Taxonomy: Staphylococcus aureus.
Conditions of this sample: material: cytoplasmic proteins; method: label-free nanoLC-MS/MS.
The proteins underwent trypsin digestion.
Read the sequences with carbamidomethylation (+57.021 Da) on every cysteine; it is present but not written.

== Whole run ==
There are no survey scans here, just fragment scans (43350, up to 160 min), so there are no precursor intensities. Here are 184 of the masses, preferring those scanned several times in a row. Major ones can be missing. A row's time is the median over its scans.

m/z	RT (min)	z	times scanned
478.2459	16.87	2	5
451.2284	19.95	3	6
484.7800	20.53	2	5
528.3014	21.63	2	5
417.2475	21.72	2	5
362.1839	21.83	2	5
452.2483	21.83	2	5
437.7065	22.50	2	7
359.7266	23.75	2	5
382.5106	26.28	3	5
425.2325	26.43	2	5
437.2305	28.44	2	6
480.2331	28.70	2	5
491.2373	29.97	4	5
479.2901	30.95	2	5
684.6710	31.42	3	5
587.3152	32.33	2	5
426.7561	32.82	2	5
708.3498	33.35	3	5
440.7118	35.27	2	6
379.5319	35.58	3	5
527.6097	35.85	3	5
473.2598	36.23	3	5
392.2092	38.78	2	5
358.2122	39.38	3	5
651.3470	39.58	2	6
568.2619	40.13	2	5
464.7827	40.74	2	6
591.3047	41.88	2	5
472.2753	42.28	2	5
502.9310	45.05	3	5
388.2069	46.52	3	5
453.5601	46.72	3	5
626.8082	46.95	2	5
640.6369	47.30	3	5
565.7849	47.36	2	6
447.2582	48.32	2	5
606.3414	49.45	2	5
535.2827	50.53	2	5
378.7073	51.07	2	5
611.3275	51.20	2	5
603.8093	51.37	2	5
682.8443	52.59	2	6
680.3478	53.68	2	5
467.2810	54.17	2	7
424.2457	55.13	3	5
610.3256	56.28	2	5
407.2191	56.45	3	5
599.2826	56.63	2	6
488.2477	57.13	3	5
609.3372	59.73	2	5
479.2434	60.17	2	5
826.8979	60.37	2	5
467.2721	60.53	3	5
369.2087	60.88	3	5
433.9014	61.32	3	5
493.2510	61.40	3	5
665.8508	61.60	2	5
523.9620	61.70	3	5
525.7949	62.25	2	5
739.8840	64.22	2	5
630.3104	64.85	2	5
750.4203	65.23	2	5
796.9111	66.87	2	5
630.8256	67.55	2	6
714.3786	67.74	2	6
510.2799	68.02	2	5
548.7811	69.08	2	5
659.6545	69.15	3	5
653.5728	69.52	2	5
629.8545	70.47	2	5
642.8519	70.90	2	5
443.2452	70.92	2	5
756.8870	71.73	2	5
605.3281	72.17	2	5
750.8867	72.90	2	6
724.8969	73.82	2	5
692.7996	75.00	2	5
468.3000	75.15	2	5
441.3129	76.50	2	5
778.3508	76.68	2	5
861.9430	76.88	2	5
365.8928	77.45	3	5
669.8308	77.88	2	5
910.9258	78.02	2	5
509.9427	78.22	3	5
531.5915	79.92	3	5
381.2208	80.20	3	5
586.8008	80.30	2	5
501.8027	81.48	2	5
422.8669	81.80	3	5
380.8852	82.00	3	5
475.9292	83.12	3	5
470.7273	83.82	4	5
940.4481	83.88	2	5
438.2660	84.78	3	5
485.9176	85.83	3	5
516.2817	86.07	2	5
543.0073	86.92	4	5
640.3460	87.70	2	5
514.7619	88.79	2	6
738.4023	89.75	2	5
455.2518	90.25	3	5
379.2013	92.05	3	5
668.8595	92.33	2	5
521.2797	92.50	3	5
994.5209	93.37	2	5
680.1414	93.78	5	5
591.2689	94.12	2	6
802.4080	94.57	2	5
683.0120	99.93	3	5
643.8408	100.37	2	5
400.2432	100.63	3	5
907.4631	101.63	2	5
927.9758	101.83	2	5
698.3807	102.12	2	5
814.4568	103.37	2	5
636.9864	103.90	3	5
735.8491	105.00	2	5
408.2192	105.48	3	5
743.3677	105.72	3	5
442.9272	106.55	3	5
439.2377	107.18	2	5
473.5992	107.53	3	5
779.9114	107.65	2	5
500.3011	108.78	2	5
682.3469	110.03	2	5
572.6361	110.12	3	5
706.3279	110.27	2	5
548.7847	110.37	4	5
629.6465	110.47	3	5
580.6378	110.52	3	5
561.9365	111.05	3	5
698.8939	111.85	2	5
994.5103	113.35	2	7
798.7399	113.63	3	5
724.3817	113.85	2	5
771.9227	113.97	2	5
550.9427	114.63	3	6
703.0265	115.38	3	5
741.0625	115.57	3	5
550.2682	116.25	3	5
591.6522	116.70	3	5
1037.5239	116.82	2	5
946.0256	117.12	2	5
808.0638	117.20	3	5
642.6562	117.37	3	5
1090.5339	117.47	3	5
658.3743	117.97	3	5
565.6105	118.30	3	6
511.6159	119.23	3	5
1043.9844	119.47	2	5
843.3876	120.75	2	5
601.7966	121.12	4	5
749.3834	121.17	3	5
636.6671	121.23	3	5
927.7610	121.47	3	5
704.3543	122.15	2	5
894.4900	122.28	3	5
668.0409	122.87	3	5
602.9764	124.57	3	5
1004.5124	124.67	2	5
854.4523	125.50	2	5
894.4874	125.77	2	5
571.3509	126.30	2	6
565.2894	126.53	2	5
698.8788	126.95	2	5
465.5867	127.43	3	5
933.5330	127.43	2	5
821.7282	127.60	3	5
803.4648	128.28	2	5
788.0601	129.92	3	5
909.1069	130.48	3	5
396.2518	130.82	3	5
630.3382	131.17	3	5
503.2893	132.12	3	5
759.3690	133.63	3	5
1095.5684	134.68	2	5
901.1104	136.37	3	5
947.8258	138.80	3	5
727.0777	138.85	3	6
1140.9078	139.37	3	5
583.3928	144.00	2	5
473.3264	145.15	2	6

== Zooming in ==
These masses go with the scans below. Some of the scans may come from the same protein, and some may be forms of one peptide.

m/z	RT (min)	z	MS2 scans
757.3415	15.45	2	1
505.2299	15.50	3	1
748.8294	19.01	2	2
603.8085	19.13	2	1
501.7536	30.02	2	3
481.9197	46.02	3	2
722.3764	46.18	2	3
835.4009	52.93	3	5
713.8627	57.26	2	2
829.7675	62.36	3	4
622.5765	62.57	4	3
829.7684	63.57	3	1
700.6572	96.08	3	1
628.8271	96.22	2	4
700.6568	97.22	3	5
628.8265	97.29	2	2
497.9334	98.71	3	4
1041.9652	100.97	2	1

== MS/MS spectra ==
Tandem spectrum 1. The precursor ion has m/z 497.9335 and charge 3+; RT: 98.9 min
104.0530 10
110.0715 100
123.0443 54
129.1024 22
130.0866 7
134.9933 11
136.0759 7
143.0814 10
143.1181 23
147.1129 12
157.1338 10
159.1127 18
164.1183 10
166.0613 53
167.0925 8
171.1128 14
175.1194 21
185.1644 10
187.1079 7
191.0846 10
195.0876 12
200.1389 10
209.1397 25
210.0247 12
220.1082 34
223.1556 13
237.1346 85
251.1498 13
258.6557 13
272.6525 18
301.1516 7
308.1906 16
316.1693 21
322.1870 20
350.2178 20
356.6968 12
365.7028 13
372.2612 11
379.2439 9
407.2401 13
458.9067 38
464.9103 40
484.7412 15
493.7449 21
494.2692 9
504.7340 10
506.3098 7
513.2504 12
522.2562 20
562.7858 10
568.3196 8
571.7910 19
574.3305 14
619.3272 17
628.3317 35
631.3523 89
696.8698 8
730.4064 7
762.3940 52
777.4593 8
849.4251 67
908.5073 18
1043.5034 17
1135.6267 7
Match: VHLVGHSMGGQTIR
Match probability: 99%
Source protein: Lipase 2 (lip2, P10335) (or a close relative)
What each peak is: 110.0715 = imm(H), 631.3523 = y6, 237.1346 = b2, 849.4251 = y8, 762.3940 = y7, 464.9103 = y13+++, 628.3317 = y12++, 209.1397 = a2, 493.7449 = y9++, 175.1194 = y1, 322.1870 = b6++, 522.2562 = y10++, 350.2178 = b3, 571.7910 = y11++, 619.3272 = y12-H2O++, 1043.5034 = y10, 484.7412 = y9-H2O++, 574.3305 = y5, 223.1556 = int(HL-CO), 251.1498 = int(HL), 365.7028 = b7++, 407.2401 = int(HLVG), 195.0876 = int(GH), 513.2504 = y10-H2O++, 356.6968 = b7-H2O++, 104.0530 = imm(M), 562.7858 = y11-H2O++, 167.0925 = int(GH-CO), 506.3098 = b5, 730.4064 = b7

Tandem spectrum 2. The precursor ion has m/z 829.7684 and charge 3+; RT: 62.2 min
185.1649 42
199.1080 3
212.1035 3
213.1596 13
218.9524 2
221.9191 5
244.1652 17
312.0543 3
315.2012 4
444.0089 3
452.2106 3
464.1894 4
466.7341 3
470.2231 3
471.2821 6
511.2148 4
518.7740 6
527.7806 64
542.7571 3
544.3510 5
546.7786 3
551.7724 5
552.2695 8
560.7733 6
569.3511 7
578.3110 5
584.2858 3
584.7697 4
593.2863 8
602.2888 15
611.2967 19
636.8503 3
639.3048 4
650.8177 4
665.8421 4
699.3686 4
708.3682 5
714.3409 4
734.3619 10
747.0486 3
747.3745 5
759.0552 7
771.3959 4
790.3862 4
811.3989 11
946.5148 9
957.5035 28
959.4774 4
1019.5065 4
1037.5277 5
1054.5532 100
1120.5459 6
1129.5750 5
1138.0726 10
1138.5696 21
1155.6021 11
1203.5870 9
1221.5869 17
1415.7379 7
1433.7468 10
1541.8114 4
Match: VIPNHDKAAPTSTTPPSNDKTAPK
Match probability: 45%
Also possible: VLPNHDKAAPTSTTPPSNDKTAPK (prob. 45%)
Source protein: Lipase 2 (lip2, P10335)
What each peak is (top candidate): 1054.5532 = y10, 527.7806 = y10++, 185.1649 = a2, 957.5035 = y9, 1138.5696 = y11-NH3, 244.1652 = y2, 213.1596 = b2, 1155.6021 = y11, 1138.0726 = y22++, 1433.7468 = b14, 946.5148 = b9, 759.0552 = y22+++, 1415.7379 = b14-H2O, 518.7740 = y10-H2O++, 708.3682 = b14-H2O++, 1037.5277 = y10-NH3, 578.3110 = y11++, 544.3510 = y5, 1129.5750 = y22-NH3++, 1541.8114 = y15, 771.3959 = y15++, 315.2012 = y3, 464.1894 = int(PNHD), 511.2148 = int(PPSND), 199.1080 = int(PT), 212.1035 = int(PN)

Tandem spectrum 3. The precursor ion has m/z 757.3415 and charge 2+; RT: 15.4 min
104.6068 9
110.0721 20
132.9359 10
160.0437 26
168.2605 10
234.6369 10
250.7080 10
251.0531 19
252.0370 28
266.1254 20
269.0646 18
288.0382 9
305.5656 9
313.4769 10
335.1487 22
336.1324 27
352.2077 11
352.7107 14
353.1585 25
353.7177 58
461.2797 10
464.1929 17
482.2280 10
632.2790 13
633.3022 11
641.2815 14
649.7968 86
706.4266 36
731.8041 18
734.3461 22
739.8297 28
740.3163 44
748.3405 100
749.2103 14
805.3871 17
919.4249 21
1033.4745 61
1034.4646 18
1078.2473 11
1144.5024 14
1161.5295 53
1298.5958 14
Match: QSHQNNATNNTER
Match probability: 99%
Source protein: Lipase 2 (lip2, P10335)
What each peak is: 748.3405 = precursor-H2O++, 649.7968 = y11++, 1033.4745 = y9, 1161.5295 = y10, 336.1324 = b3-NH3, 353.1585 = b3, 734.3461 = y6, 335.1487 = b3-H2O, 919.4249 = y8, 266.1254 = int(HQ), 110.0721 = imm(H), 805.3871 = y7, 464.1929 = b4-NH3, 1144.5024 = y10-NH3, 1298.5958 = y11, 641.2815 = y11-NH3++, 633.3022 = y5

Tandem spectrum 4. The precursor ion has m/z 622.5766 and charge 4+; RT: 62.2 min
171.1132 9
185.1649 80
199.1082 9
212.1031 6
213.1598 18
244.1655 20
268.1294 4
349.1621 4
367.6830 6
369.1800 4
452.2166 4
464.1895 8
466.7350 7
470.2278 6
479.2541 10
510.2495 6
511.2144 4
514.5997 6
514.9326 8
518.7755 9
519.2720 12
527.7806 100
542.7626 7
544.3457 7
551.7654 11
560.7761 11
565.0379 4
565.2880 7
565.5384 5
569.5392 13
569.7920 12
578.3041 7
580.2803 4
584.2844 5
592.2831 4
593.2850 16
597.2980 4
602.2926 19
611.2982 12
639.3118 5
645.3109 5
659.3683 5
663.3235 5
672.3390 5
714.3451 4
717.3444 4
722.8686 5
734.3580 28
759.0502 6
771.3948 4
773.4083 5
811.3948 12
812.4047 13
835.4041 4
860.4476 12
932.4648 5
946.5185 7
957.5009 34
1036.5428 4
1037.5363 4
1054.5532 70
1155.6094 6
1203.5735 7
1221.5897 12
Match: VIPNHDKAAPTSTTPPSNDKTAPK
Match probability: 50%
Also possible: VLPNHDKAAPTSTTPPSNDKTAPK (prob. 50%)
Source protein: Lipase 2 (lip2, P10335)
What each peak is (top candidate): 527.7806 = y10++, 185.1649 = a2, 1054.5532 = y10, 957.5009 = y9, 244.1655 = y2, 213.1598 = b2, 569.5392 = y22++++, 569.7920 = y11-NH3++, 519.2720 = y10-NH3++, 860.4476 = y8, 479.2541 = y9++, 199.1082 = int(PT), 518.7755 = y10-H2O++, 171.1132 = int(PT-CO), 514.9326 = y15+++ isotope, 464.1895 = int(PNHD), 578.3041 = y11++, 946.5185 = b9, 544.3457 = y5, 1155.6094 = y11, 212.1031 = int(PN), 514.5997 = y15+++, 759.0502 = y22+++, 722.8686 = y14++, 639.3118 = int(PPSNDK), 663.3235 = int(PNHDKA), 672.3390 = y13++, 773.4083 = y7, 659.3683 = y6, 771.3948 = y15++, 1037.5363 = y10-NH3, 511.2144 = int(PPSND), 592.2831 = int(PNHDK), 349.1621 = int(PNH)

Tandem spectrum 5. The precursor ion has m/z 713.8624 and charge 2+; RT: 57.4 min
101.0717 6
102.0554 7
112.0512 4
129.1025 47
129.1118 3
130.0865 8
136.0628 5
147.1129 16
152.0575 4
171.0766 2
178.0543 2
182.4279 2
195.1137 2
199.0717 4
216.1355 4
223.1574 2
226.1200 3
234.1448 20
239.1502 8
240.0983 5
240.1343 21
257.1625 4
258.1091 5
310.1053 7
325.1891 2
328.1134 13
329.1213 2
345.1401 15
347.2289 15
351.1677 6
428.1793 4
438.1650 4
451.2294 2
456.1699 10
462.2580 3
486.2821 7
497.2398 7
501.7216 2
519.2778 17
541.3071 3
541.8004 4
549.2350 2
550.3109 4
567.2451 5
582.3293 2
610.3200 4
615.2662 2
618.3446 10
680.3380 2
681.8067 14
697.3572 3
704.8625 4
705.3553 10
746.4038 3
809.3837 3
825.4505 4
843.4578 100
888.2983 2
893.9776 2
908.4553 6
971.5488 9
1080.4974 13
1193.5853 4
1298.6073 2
Match: [Gln->pyro-Glu]-QSEQKPQVGDLSK
Match probability: 99%
Source protein: Lipase 2 (lip2, P10335)
What each peak is: 843.4578 = y8, 129.1025 = y1-H2O, 234.1448 = y2, 519.2778 = y5, 147.1129 = y1, 347.2289 = y3, 345.1401 = int(SEQ), 328.1134 = b3, 1080.4974 = b10, 618.3446 = y6, 705.3553 = precursor-NH3++, 456.1699 = b4, 971.5488 = y9, 130.0865 = y1-NH3, 102.0554 = imm(E), 497.2398 = int(PQVGD), 486.2821 = y9++, 310.1053 = b3-H2O, 908.4553 = b8, 101.0717 = imm(Q), 240.0983 = int(EQ-H2O), 567.2451 = b5-NH3, 258.1091 = int(EQ), 825.4505 = y8-H2O, 257.1625 = int(QK), 541.8004 = y10-NH3++, 1193.5853 = b11, 428.1793 = a4, 610.3200 = int(PQVGDL), 438.1650 = b4-H2O, 704.8625 = precursor-H2O++, 199.0717 = b2, 216.1355 = y2-H2O, 550.3109 = y10++, 462.2580 = y4, 809.3837 = b7, 746.4038 = y7, 226.1200 = int(PQ), 541.3071 = y10-H2O++, 325.1891 = int(PQV), 171.0766 = a2

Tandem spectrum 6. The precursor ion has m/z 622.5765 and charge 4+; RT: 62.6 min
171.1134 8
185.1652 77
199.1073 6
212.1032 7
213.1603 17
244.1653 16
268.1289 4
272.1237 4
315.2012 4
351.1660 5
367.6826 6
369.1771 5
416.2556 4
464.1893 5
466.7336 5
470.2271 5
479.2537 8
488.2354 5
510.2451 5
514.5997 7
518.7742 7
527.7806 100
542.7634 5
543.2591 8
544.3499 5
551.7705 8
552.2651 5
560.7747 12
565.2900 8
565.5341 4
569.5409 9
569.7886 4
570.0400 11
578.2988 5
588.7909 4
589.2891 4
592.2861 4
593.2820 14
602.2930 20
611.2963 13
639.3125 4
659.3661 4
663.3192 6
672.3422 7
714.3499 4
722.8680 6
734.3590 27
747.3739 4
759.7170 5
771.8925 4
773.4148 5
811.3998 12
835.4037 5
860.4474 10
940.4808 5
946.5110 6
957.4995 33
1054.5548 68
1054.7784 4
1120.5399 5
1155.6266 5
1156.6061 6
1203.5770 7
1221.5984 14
Match: VIPNHDKAAPTSTTPPSNDKTAPK
Match probability: 50%
Also possible: VLPNHDKAAPTSTTPPSNDKTAPK (prob. 50%)
Source protein: Lipase 2 (lip2, P10335)
What each peak is (top candidate): 527.7806 = y10++, 185.1652 = a2, 1054.5548 = y10, 957.4995 = y9, 213.1603 = b2, 244.1653 = y2, 860.4474 = y8, 569.5409 = y22++++, 171.1134 = int(PT-CO), 479.2537 = y9++, 672.3422 = y13++, 212.1032 = int(PN), 514.5997 = y15+++, 518.7742 = y10-H2O++, 663.3192 = int(PNHDKA), 199.1073 = int(PT), 946.5110 = b9, 722.8680 = y14++, 488.2354 = int(PTSTT), 578.2988 = y11++, 773.4148 = y7, 464.1893 = int(PNHD), 940.4808 = y9-NH3, 544.3499 = y5, 569.7886 = y11-NH3++, 592.2861 = int(PNHDK), 639.3125 = int(PPSNDK), 714.3499 = y14-NH3++, 659.3661 = y6, 315.2012 = y3, 416.2556 = y4

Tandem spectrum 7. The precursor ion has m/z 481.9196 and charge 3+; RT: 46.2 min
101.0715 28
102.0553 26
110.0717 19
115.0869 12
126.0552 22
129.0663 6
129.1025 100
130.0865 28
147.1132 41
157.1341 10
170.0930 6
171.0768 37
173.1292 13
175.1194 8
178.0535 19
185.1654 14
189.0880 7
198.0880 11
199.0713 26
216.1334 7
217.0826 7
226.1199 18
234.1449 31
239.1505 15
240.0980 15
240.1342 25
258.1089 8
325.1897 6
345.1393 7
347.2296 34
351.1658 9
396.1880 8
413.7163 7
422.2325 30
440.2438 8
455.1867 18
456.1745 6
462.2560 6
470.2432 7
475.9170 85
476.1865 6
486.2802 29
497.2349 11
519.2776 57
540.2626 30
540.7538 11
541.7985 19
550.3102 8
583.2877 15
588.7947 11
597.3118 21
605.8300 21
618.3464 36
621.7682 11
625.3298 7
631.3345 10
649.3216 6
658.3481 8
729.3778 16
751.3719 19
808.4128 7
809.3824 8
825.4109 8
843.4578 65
Relative to scan 5, the neutral mass is about 17.03 Da heavier. Shared peaks include that scan's y2, y3, y4, y5, y6, y8, y9++ and y10++. Moved by the same mass: that scan's b3 to 345.1393.
Match: QSEQKPQVGDLSK
Match probability: 99%
Source protein: Lipase 2 (lip2, P10335)
What each peak is: 129.1025 = y1-H2O, 475.9170 = precursor-H2O+++, 843.4578 = y8, 519.2776 = y5, 147.1132 = y1, 618.3464 = y6, 347.2296 = y3, 234.1449 = y2, 422.2325 = y8++, 540.2626 = b10-H2O++, 486.2802 = y9++, 130.0865 = y1-NH3, 101.0715 = a1, 102.0553 = imm(E), 199.0713 = b2-NH3, 605.8300 = y11-H2O++, 541.7985 = y10-NH3++, 455.1867 = b4-H2O, 226.1199 = int(PQ), 729.3778 = y7-NH3, 240.0980 = int(EQ-H2O), 583.2877 = b5-H2O, 198.0880 = b2-H2O, 540.7538 = b10-NH3++, 497.2349 = int(PQVGD), 658.3481 = y12++, 809.3824 = b7-NH3, 258.1089 = int(EQ), 550.3102 = y10++, 189.0880 = int(SE-CO), 217.0826 = int(SE), 413.7163 = y8-NH3++, 345.1393 = b3, 216.1334 = y2-H2O, 462.2560 = y4, 325.1897 = int(PQV), 649.3216 = b12++, 456.1745 = b4-NH3

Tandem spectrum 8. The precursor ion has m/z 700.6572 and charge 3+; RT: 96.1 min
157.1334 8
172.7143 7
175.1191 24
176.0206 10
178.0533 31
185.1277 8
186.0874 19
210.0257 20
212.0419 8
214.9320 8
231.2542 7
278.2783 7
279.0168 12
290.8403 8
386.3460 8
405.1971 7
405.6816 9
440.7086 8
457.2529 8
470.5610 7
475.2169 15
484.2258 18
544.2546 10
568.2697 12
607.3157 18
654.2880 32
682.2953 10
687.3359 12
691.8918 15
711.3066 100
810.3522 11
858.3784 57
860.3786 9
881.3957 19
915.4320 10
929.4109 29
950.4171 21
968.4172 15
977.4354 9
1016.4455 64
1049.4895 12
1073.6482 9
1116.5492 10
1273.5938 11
Match: QGYNVHQASVSAFGSNYDR
Match probability: 90%
Source protein: Lipase 2 (lip2, P10335)
What each peak is: 711.3066 = y6, 1016.4455 = y9, 858.3784 = y7, 654.2880 = y5, 929.4109 = y8, 175.1191 = y1, 881.3957 = b8-NH3, 186.0874 = b2, 484.2258 = b9-H2O++, 968.4172 = b9-NH3, 810.3522 = b7-NH3, 1273.5938 = y12, 682.2953 = b6-NH3, 544.2546 = b5-H2O, 405.6816 = b7-NH3++, 977.4354 = y18-H2O++, 440.7086 = b8-H2O++

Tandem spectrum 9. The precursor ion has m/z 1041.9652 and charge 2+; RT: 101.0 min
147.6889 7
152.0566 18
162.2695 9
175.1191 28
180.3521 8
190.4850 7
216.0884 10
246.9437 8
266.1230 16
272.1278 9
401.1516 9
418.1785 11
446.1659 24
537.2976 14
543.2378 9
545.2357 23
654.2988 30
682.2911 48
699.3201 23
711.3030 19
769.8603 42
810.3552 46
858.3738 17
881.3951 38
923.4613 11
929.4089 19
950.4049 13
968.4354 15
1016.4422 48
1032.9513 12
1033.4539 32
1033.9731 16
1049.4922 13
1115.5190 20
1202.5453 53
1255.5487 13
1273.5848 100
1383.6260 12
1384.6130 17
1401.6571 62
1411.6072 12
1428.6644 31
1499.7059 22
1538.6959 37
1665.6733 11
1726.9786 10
Relative to scan 8, the neutral mass is about 17.03 Da lighter. Shared peaks include scan 8's y1, y6, y7, y8, y9 and y12.
Match: [Gln->pyro-Glu]-QGYNVHQASVSAFGSNYDR
Match probability: 99%
Source protein: Lipase 2 (lip2, P10335)
What each peak is: 1273.5848 = y12, 1401.6571 = y13, 1202.5453 = y11, 1016.4422 = y9, 682.2911 = b6, 810.3552 = b7, 769.8603 = y14++, 881.3951 = b8, 1538.6959 = y14, 1033.4539 = precursor-NH3++, 654.2988 = a6, 175.1191 = y1, 446.1659 = b4, 545.2357 = b5, 1115.5190 = y10, 711.3030 = y6, 929.4089 = y8, 1384.6130 = y13-NH3, 858.3738 = y7, 266.1230 = int(HQ), 968.4354 = b9, 950.4049 = b9-H2O, 1049.4922 = b10-H2O, 1255.5487 = y12-H2O, 1383.6260 = y13-H2O, 1032.9513 = precursor-H2O++

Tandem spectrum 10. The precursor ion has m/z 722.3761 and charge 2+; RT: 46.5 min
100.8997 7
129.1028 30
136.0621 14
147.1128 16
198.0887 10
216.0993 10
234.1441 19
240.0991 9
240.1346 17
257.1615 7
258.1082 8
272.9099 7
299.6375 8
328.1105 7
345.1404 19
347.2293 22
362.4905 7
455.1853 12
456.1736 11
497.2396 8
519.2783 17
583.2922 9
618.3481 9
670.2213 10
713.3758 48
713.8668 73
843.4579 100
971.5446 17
Same neutral mass as scan 7, in a different charge state and at about the same time. Shared peaks include that scan's b3, y1, y2, y3, y5, y6 and y8.
Match: QSEQKPQVGDLSK
Match probability: 99%
Source protein: Lipase 2 (lip2, P10335)
What each peak is: 843.4579 = y8, 713.8668 = precursor-NH3++, 713.3758 = precursor-H2O++, 129.1028 = y1-H2O, 347.2293 = y3, 345.1404 = b3, 234.1441 = y2, 971.5446 = y9, 519.2783 = y5, 147.1128 = y1, 455.1853 = b4-H2O, 456.1736 = b4-NH3, 198.0887 = b2-H2O, 216.0993 = b2, 240.0991 = int(EQ-H2O), 618.3481 = y6, 497.2396 = int(PQVGD), 258.1082 = int(EQ), 257.1615 = int(QK), 328.1105 = b3-NH3

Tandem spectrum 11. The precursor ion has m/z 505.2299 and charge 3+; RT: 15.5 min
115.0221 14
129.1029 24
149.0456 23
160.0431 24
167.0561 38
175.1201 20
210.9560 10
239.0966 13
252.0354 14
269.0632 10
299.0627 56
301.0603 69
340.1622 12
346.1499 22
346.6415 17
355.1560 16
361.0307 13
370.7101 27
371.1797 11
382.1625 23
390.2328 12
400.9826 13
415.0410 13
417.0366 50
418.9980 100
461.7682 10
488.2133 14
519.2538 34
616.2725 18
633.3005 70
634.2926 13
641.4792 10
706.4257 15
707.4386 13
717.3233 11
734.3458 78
Match: QSHQNNATNNTER
Match probability: 90%
Source protein: Lipase 2 (lip2, P10335)
What each peak is: 734.3458 = y6, 633.3005 = y5, 519.2538 = y4, 382.1625 = b7-NH3++, 346.1499 = b6-H2O++, 175.1201 = y1, 616.2725 = y5-NH3, 346.6415 = b6-NH3++, 355.1560 = b6++, 717.3233 = y6-NH3

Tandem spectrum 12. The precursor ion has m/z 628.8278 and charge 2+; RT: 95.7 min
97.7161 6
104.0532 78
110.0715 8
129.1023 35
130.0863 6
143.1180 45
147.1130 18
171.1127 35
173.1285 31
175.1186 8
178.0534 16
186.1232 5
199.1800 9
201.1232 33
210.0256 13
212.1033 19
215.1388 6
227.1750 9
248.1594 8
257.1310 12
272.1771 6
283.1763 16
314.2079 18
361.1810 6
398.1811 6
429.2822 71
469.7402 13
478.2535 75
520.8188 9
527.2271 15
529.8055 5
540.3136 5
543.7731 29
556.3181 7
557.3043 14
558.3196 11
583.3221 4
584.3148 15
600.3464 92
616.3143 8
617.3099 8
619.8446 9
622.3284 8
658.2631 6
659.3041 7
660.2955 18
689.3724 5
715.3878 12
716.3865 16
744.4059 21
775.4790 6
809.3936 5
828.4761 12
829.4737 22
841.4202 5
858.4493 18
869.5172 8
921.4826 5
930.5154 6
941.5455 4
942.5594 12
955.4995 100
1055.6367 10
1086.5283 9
Match: GIMPNWEPGKK
Match probability: 99%
Source protein: Lipase 2 (lip2, P10335)
What each peak is: 955.4995 = y8, 104.0532 = imm(M), 478.2535 = y8++, 429.2822 = y4, 143.1180 = a2, 129.1023 = y1-H2O, 171.1127 = b2, 543.7731 = y9++, 744.4059 = y6, 212.1033 = int(PN), 858.4493 = y7, 147.1130 = y1, 283.1763 = int(PGK), 527.2271 = int(PNWE), 469.7402 = y8-NH3++, 558.3196 = y5, 398.1811 = int(PNW), 130.0863 = y1-NH3, 186.1232 = int(GK), 540.3136 = y5-H2O, 841.4202 = y7-NH3

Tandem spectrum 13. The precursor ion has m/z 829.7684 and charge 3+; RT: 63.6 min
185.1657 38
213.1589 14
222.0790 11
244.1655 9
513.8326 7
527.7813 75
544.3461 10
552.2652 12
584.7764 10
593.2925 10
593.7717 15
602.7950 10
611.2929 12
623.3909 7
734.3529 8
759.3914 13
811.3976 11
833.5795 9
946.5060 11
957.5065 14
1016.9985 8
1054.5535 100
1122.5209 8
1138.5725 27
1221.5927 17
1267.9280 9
Match: VIPNHDKAAPTSTTPPSNDKTAPK
Match probability: 45%
Also possible: VLPNHDKAAPTSTTPPSNDKTAPK (prob. 45%)
Source protein: Lipase 2 (lip2, P10335)
What each peak is (top candidate): 1054.5535 = y10, 527.7813 = y10++, 185.1657 = a2, 1138.5725 = y11-NH3, 957.5065 = y9, 213.1589 = b2, 946.5060 = b9, 544.3461 = y5, 244.1655 = y2

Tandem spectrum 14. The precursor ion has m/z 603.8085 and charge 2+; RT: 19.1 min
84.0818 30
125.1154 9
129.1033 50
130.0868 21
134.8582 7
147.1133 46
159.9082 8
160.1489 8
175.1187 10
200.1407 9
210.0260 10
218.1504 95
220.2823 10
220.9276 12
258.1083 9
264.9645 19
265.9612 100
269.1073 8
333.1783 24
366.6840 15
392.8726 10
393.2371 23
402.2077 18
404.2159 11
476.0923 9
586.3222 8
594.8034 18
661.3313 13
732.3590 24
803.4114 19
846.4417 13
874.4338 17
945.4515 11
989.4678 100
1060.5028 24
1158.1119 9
Match: TRSTTNAAADAK
Match probability: 99%
Source protein: Lipase 2 (lip2, P10335)
What each peak is: 989.4678 = b10, 218.1504 = y2, 129.1033 = y1-H2O, 147.1133 = y1, 84.0818 = imm(K-NH3), 732.3590 = b7, 1060.5028 = b11, 333.1783 = y3, 130.0868 = y1-NH3, 803.4114 = b8, 402.2077 = b8++, 594.8034 = precursor-H2O++, 874.4338 = b9, 366.6840 = b7++, 661.3313 = b6, 846.4417 = a9, 404.2159 = y4, 200.1407 = y2-H2O, 258.1083 = int(AAD)

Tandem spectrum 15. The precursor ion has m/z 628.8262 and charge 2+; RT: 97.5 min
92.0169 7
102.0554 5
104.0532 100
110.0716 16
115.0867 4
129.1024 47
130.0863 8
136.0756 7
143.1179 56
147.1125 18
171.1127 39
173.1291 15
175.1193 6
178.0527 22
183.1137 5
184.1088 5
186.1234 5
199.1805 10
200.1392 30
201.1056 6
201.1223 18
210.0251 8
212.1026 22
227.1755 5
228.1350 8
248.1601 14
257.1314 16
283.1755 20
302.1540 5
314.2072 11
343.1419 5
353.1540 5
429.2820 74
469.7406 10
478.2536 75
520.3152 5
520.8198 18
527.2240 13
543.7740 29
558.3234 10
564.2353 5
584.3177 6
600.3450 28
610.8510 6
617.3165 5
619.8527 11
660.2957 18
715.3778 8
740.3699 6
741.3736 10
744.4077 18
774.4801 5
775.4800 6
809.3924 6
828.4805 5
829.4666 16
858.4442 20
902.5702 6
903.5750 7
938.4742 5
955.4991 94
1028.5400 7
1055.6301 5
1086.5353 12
Same precursor as scan 12, but 2 min later. Recurring here: that scan's y1, y4, y5, y6, y7, y8, y8++ and y9++.
Match: GIMPNWEPGKK
Match probability: 99%
Source protein: Lipase 2 (lip2, P10335)
What each peak is: 104.0532 = imm(M), 955.4991 = y8, 478.2536 = y8++, 429.2820 = y4, 143.1179 = a2, 129.1024 = y1-H2O, 171.1127 = b2, 543.7740 = y9++, 212.1026 = int(PN), 283.1755 = int(PGK), 858.4442 = y7, 744.4077 = y6, 147.1125 = y1, 527.2240 = int(PNWE), 1086.5353 = y9, 469.7406 = y8-NH3++, 558.3234 = y5, 130.0863 = y1-NH3, 184.1088 = int(PN-CO), 343.1419 = int(MPN), 186.1234 = int(GK), 938.4742 = y8-NH3, 102.0554 = imm(E), 302.1540 = b3

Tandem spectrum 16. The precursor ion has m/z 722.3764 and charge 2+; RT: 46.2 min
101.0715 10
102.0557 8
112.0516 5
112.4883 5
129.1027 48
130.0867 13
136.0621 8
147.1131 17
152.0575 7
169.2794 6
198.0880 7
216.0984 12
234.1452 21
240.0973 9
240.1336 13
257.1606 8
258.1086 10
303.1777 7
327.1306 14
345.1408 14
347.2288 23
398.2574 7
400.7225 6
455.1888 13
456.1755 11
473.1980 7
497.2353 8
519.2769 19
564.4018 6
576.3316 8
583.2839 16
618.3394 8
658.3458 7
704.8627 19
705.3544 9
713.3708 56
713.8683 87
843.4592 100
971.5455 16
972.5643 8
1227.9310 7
Same precursor as scan 10 and at about the same time. The peaks in common include scan 10's b3, y1, y2, y3, y5, y6, y8 and y9.
Match: QSEQKPQVGDLSK
Match probability: 99%
Source protein: Lipase 2 (lip2, P10335)
What each peak is: 843.4592 = y8, 713.8683 = precursor-NH3++, 713.3708 = precursor-H2O++, 129.1027 = y1-H2O, 347.2288 = y3, 234.1452 = y2, 519.2769 = y5, 147.1131 = y1, 583.2839 = b5-H2O, 971.5455 = y9, 345.1408 = b3, 327.1306 = b3-H2O, 130.0867 = y1-NH3, 455.1888 = b4-H2O, 216.0984 = b2, 456.1755 = b4-NH3, 258.1086 = int(EQ), 101.0715 = a1, 240.0973 = int(EQ-H2O), 102.0557 = imm(E), 497.2353 = int(PQVGD), 618.3394 = y6, 257.1606 = int(QK), 198.0880 = b2-H2O, 658.3458 = y12++, 473.1980 = b4

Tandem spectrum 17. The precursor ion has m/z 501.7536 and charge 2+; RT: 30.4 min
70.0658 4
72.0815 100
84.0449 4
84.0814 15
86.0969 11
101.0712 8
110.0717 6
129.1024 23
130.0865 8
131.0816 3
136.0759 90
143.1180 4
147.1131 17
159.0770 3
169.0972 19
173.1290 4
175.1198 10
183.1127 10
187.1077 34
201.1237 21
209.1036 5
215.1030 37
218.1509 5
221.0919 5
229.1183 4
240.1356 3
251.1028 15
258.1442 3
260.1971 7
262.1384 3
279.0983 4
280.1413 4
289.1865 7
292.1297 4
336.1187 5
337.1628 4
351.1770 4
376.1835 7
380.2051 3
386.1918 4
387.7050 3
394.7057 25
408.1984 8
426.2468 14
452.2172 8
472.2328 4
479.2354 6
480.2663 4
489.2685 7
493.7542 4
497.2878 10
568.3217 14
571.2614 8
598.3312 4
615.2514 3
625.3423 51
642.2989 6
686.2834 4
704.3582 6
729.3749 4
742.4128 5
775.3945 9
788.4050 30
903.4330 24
Match: VDYGAAHAAK
Match probability: 99%
Source protein: Lipase 2 (lip2, P10335) (or a close relative)
What each peak is: 72.0815 = imm(V), 136.0759 = imm(Y), 625.3423 = y7, 215.1030 = b2, 187.1077 = a2, 788.4050 = y8, 394.7057 = y8++, 903.4330 = y9, 129.1024 = y1-H2O, 201.1237 = y2-NH3, 147.1131 = y1, 84.0814 = imm(K-NH3), 251.1028 = int(DY-CO), 426.2468 = y4, 568.3217 = y6, 497.2878 = y5, 130.0865 = y1-NH3, 452.2172 = y9++, 289.1865 = y3, 110.0717 = imm(H), 218.1509 = y2, 336.1187 = int(DYG), 209.1036 = int(AH), 221.0919 = int(YG), 386.1918 = y8-NH3++, 279.0983 = int(DY), 292.1297 = int(YGA), 337.1628 = int(GAAH), 280.1413 = int(AAH), 351.1770 = int(AAHA)
Probable co-eluting peptide: EVASQINDK [z=2] - 229.1183 = b2, 262.1384 = y2, 376.1835 = y3, 489.2685 = y4, 704.3582 = y6, 775.3945 = y7

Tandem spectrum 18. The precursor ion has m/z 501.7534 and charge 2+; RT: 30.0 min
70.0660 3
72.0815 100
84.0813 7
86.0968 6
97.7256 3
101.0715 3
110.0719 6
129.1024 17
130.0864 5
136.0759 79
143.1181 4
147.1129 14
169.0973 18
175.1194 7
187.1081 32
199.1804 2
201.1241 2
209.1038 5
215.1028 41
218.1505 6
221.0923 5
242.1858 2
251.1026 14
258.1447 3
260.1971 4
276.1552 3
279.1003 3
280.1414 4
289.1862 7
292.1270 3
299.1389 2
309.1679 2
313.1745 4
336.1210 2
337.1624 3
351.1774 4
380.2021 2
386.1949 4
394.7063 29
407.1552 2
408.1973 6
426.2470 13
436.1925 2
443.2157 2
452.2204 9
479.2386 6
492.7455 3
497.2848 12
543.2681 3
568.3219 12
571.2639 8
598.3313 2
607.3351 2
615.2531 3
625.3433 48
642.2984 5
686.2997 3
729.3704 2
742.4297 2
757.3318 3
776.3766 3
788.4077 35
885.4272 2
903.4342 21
Same precursor as scan 17 and at about the same time. Shared peaks include scan 17's y4, y5, y6, y7, y8, y8++, y9 and y9++.
Match: VDYGAAHAAK
Match probability: 99%
Source protein: Lipase 2 (lip2, P10335) (or a close relative)
What each peak is: 72.0815 = imm(V), 136.0759 = imm(Y), 625.3433 = y7, 215.1028 = b2, 788.4077 = y8, 187.1081 = a2, 394.7063 = y8++, 903.4342 = y9, 129.1024 = y1-H2O, 251.1026 = int(DY-CO), 147.1129 = y1, 426.2470 = y4, 497.2848 = y5, 568.3219 = y6, 452.2204 = y9++, 84.0813 = imm(K-NH3), 289.1862 = y3, 218.1505 = y2, 110.0719 = imm(H), 209.1038 = int(AH), 130.0864 = y1-NH3, 221.0923 = int(YG), 351.1774 = int(AAHA), 280.1414 = int(AAH), 386.1949 = y8-NH3++, 313.1745 = y7++, 337.1624 = int(GAAH), 492.7455 = precursor-H2O++, 279.1003 = int(DY), 201.1241 = y2-NH3, 336.1210 = int(DYG), 407.1552 = int(DYGA), 443.2157 = y9-H2O++, 885.4272 = y9-H2O

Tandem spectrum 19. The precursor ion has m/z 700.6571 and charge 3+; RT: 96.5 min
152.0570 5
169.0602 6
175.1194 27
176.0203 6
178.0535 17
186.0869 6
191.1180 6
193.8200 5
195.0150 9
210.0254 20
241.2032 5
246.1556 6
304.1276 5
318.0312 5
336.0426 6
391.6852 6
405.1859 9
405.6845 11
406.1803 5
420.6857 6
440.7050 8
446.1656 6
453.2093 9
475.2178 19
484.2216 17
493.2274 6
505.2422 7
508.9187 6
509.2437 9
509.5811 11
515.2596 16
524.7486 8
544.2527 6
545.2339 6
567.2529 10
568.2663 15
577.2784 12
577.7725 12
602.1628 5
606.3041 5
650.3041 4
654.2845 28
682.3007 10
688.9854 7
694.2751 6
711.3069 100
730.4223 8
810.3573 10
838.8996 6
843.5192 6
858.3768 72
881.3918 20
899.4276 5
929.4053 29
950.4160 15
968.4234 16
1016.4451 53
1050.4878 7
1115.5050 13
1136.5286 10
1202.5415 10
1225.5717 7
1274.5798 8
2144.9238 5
Same precursor as scan 8 and at about the same time. Recurring here: that scan's b2, y1, y5, y6, y7, y8 and y9.
Match: QGYNVHQASVSAFGSNYDR
Match probability: 99%
Source protein: Lipase 2 (lip2, P10335)
What each peak is: 711.3069 = y6, 858.3768 = y7, 1016.4451 = y9, 929.4053 = y8, 654.2845 = y5, 175.1194 = y1, 881.3918 = b8-NH3, 484.2216 = b9-H2O++, 968.4234 = b9-NH3, 1115.5050 = y10, 577.2784 = b11-H2O++, 577.7725 = b11-NH3++, 405.6845 = b7-NH3++, 810.3573 = b7-NH3, 1202.5415 = y11, 567.2529 = y4, 682.3007 = b6-NH3, 453.2093 = y3, 405.1859 = b7-H2O++, 440.7050 = b8-H2O++, 1225.5717 = b12-NH3, 544.2527 = b5-H2O, 420.6857 = y7-H2O++, 169.0602 = b2-NH3, 694.2751 = y6-NH3, 493.2274 = b9++, 186.0869 = b2, 545.2339 = b5-NH3, 446.1656 = b4-NH3

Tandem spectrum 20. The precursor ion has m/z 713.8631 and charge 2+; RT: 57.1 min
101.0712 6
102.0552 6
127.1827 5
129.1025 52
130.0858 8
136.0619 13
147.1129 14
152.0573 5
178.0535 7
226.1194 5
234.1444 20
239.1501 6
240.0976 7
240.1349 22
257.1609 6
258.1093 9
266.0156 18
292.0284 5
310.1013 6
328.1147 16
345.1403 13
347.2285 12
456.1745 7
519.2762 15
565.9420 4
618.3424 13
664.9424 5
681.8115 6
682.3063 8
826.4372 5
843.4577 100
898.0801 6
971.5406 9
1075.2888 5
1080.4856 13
The same precursor as scan 5 and at about the same time. Recurring here: scan 5's b10, y1, y2, y3, y5, y6, y8 and y9.
Match: [Gln->pyro-Glu]-QSEQKPQVGDLSK
Match probability: 99%
Source protein: Lipase 2 (lip2, P10335)
What each peak is: 843.4577 = y8, 129.1025 = y1-H2O, 234.1444 = y2, 328.1147 = b3, 519.2762 = y5, 147.1129 = y1, 1080.4856 = b10, 345.1403 = int(SEQ), 618.3424 = y6, 347.2285 = y3, 258.1093 = int(EQ), 971.5406 = y9, 130.0858 = y1-NH3, 240.0976 = int(EQ-H2O), 456.1745 = b4, 102.0552 = imm(E), 257.1609 = int(QK), 101.0712 = imm(Q), 310.1013 = b3-H2O, 826.4372 = y8-NH3, 226.1194 = int(PQ)

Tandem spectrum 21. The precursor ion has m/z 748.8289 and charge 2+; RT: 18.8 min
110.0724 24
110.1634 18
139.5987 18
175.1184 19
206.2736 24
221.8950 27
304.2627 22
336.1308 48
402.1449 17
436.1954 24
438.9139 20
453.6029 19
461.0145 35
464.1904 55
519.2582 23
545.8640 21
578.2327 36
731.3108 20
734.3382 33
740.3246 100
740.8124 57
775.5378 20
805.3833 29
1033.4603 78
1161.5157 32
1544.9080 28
Relative to scan 11, the neutral mass is about 17.02 Da lighter. Shared peaks include that scan's y1, y4 and y6.
Match: [Gln->pyro-Glu]-QSHQNNATNNTER
Match probability: 99%
Source protein: Lipase 2 (lip2, P10335)
What each peak is: 740.3246 = precursor-NH3++, 1033.4603 = y9, 464.1904 = b4, 336.1308 = b3, 578.2327 = b5, 734.3382 = y6, 1161.5157 = y10, 805.3833 = y7, 110.0724 = imm(H), 436.1954 = a4, 519.2582 = y4, 175.1184 = y1

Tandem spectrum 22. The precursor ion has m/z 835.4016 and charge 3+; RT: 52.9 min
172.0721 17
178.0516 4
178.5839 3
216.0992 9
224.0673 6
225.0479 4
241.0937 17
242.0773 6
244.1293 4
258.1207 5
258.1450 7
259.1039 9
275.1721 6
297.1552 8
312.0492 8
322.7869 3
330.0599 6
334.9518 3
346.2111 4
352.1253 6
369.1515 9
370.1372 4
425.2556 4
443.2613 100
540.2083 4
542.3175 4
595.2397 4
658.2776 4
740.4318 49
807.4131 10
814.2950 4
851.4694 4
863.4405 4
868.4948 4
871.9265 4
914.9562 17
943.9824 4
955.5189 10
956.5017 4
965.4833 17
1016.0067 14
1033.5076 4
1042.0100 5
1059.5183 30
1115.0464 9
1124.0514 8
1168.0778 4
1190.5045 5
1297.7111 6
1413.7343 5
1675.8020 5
Match: NGSQSTTSQSNDVDKSQPSIPAQK
Match probability: 99%
Source protein: Lipase 2 (lip2, P10335)
What each peak is: 443.2613 = y4, 740.4318 = y7, 1059.5183 = y20++, 965.4833 = y18++, 914.9562 = y17++, 241.0937 = b3-H2O, 172.0721 = b2, 1016.0067 = y19++, 807.4131 = y15++, 955.5189 = y9, 259.1039 = b3, 216.0992 = int(SQ), 1115.0464 = y21-NH3++, 369.1515 = b4-H2O, 297.1552 = int(PAQ), 258.1450 = y2-NH3, 1297.7111 = y12, 275.1721 = y2, 242.0773 = b3-NH3, 868.4948 = y8, 851.4694 = y8-NH3, 542.3175 = y10++, 244.1293 = int(DK), 658.2776 = b7-H2O, 370.1372 = b4-NH3, 346.2111 = y3

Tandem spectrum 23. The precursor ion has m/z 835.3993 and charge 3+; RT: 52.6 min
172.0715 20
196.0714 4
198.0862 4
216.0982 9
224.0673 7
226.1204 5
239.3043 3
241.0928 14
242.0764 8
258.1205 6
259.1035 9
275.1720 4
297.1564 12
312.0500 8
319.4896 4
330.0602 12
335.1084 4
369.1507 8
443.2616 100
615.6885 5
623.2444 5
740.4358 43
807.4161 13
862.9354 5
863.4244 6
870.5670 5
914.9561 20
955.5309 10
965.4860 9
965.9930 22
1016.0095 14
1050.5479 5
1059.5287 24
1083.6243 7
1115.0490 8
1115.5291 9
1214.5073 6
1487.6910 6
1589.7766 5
Same precursor as scan 22 and at about the same time. The peaks in common include scan 22's y4, y7, y9, y15++, y17++, y18++, y19++ and y20++.
Match: NGSQSTTSQSNDVDKSQPSIPAQK
Match probability: 99%
Source protein: Lipase 2 (lip2, P10335)
What each peak is: 443.2616 = y4, 740.4358 = y7, 1059.5287 = y20++, 172.0715 = b2, 914.9561 = y17++, 241.0928 = b3-H2O, 1016.0095 = y19++, 807.4161 = y15++, 297.1564 = int(PAQ), 955.5309 = y9, 965.4860 = y18++, 216.0982 = int(SQ), 259.1035 = b3, 1115.5291 = b22++, 1115.0490 = y21-NH3++, 242.0764 = b3-NH3, 369.1507 = b4-H2O, 1083.6243 = y10, 862.9354 = y16-NH3++, 226.1204 = int(QP), 275.1720 = y2

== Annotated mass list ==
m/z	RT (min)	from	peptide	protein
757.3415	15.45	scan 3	QSHQNNATNNTER	lip2
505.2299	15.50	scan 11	QSHQNNATNNTER	lip2
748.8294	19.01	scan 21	[Gln->pyro-Glu]-QSHQNNATNNTER	lip2
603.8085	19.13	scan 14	TRSTTNAAADAK	lip2
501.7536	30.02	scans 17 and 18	VDYGAAHAAK	lip2 (or a close relative)
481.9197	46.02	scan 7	QSEQKPQVGDLSK	lip2
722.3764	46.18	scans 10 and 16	QSEQKPQVGDLSK	lip2
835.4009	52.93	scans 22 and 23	NGSQSTTSQSNDVDKSQPSIPAQK	lip2
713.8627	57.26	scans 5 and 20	[Gln->pyro-Glu]-QSEQKPQVGDLSK	lip2
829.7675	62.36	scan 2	VIPNHDKAAPTSTTPPSNDKTAPK (I or L uncertain)	lip2
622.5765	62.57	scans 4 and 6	VIPNHDKAAPTSTTPPSNDKTAPK (I or L uncertain)	lip2
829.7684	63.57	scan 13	VIPNHDKAAPTSTTPPSNDKTAPK (I or L uncertain)	lip2
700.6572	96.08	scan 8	QGYNVHQASVSAFGSNYDR	lip2
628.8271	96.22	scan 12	GIMPNWEPGKK	lip2
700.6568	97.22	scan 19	QGYNVHQASVSAFGSNYDR	lip2
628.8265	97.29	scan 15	GIMPNWEPGKK	lip2
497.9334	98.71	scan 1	VHLVGHSMGGQTIR	lip2 (or a close relative)
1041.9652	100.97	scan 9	[Gln->pyro-Glu]-QGYNVHQASVSAFGSNYDR	lip2

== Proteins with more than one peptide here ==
- Scans 1, 2, 3, 4, 5, 6, 7, 8, 9, 10, 11, 12, 13, 14, 15, 16, 17, 18, 19, 20, 21, 22 and 23: 9 peptides of Lipase 2 (lip2, P10335). These scans cover residues 126-138, 152-199, 235-247, 278-289, 343-361, 374-383 and 395-419 of its 690 residues. 2 of the peptides could also come from a close relative.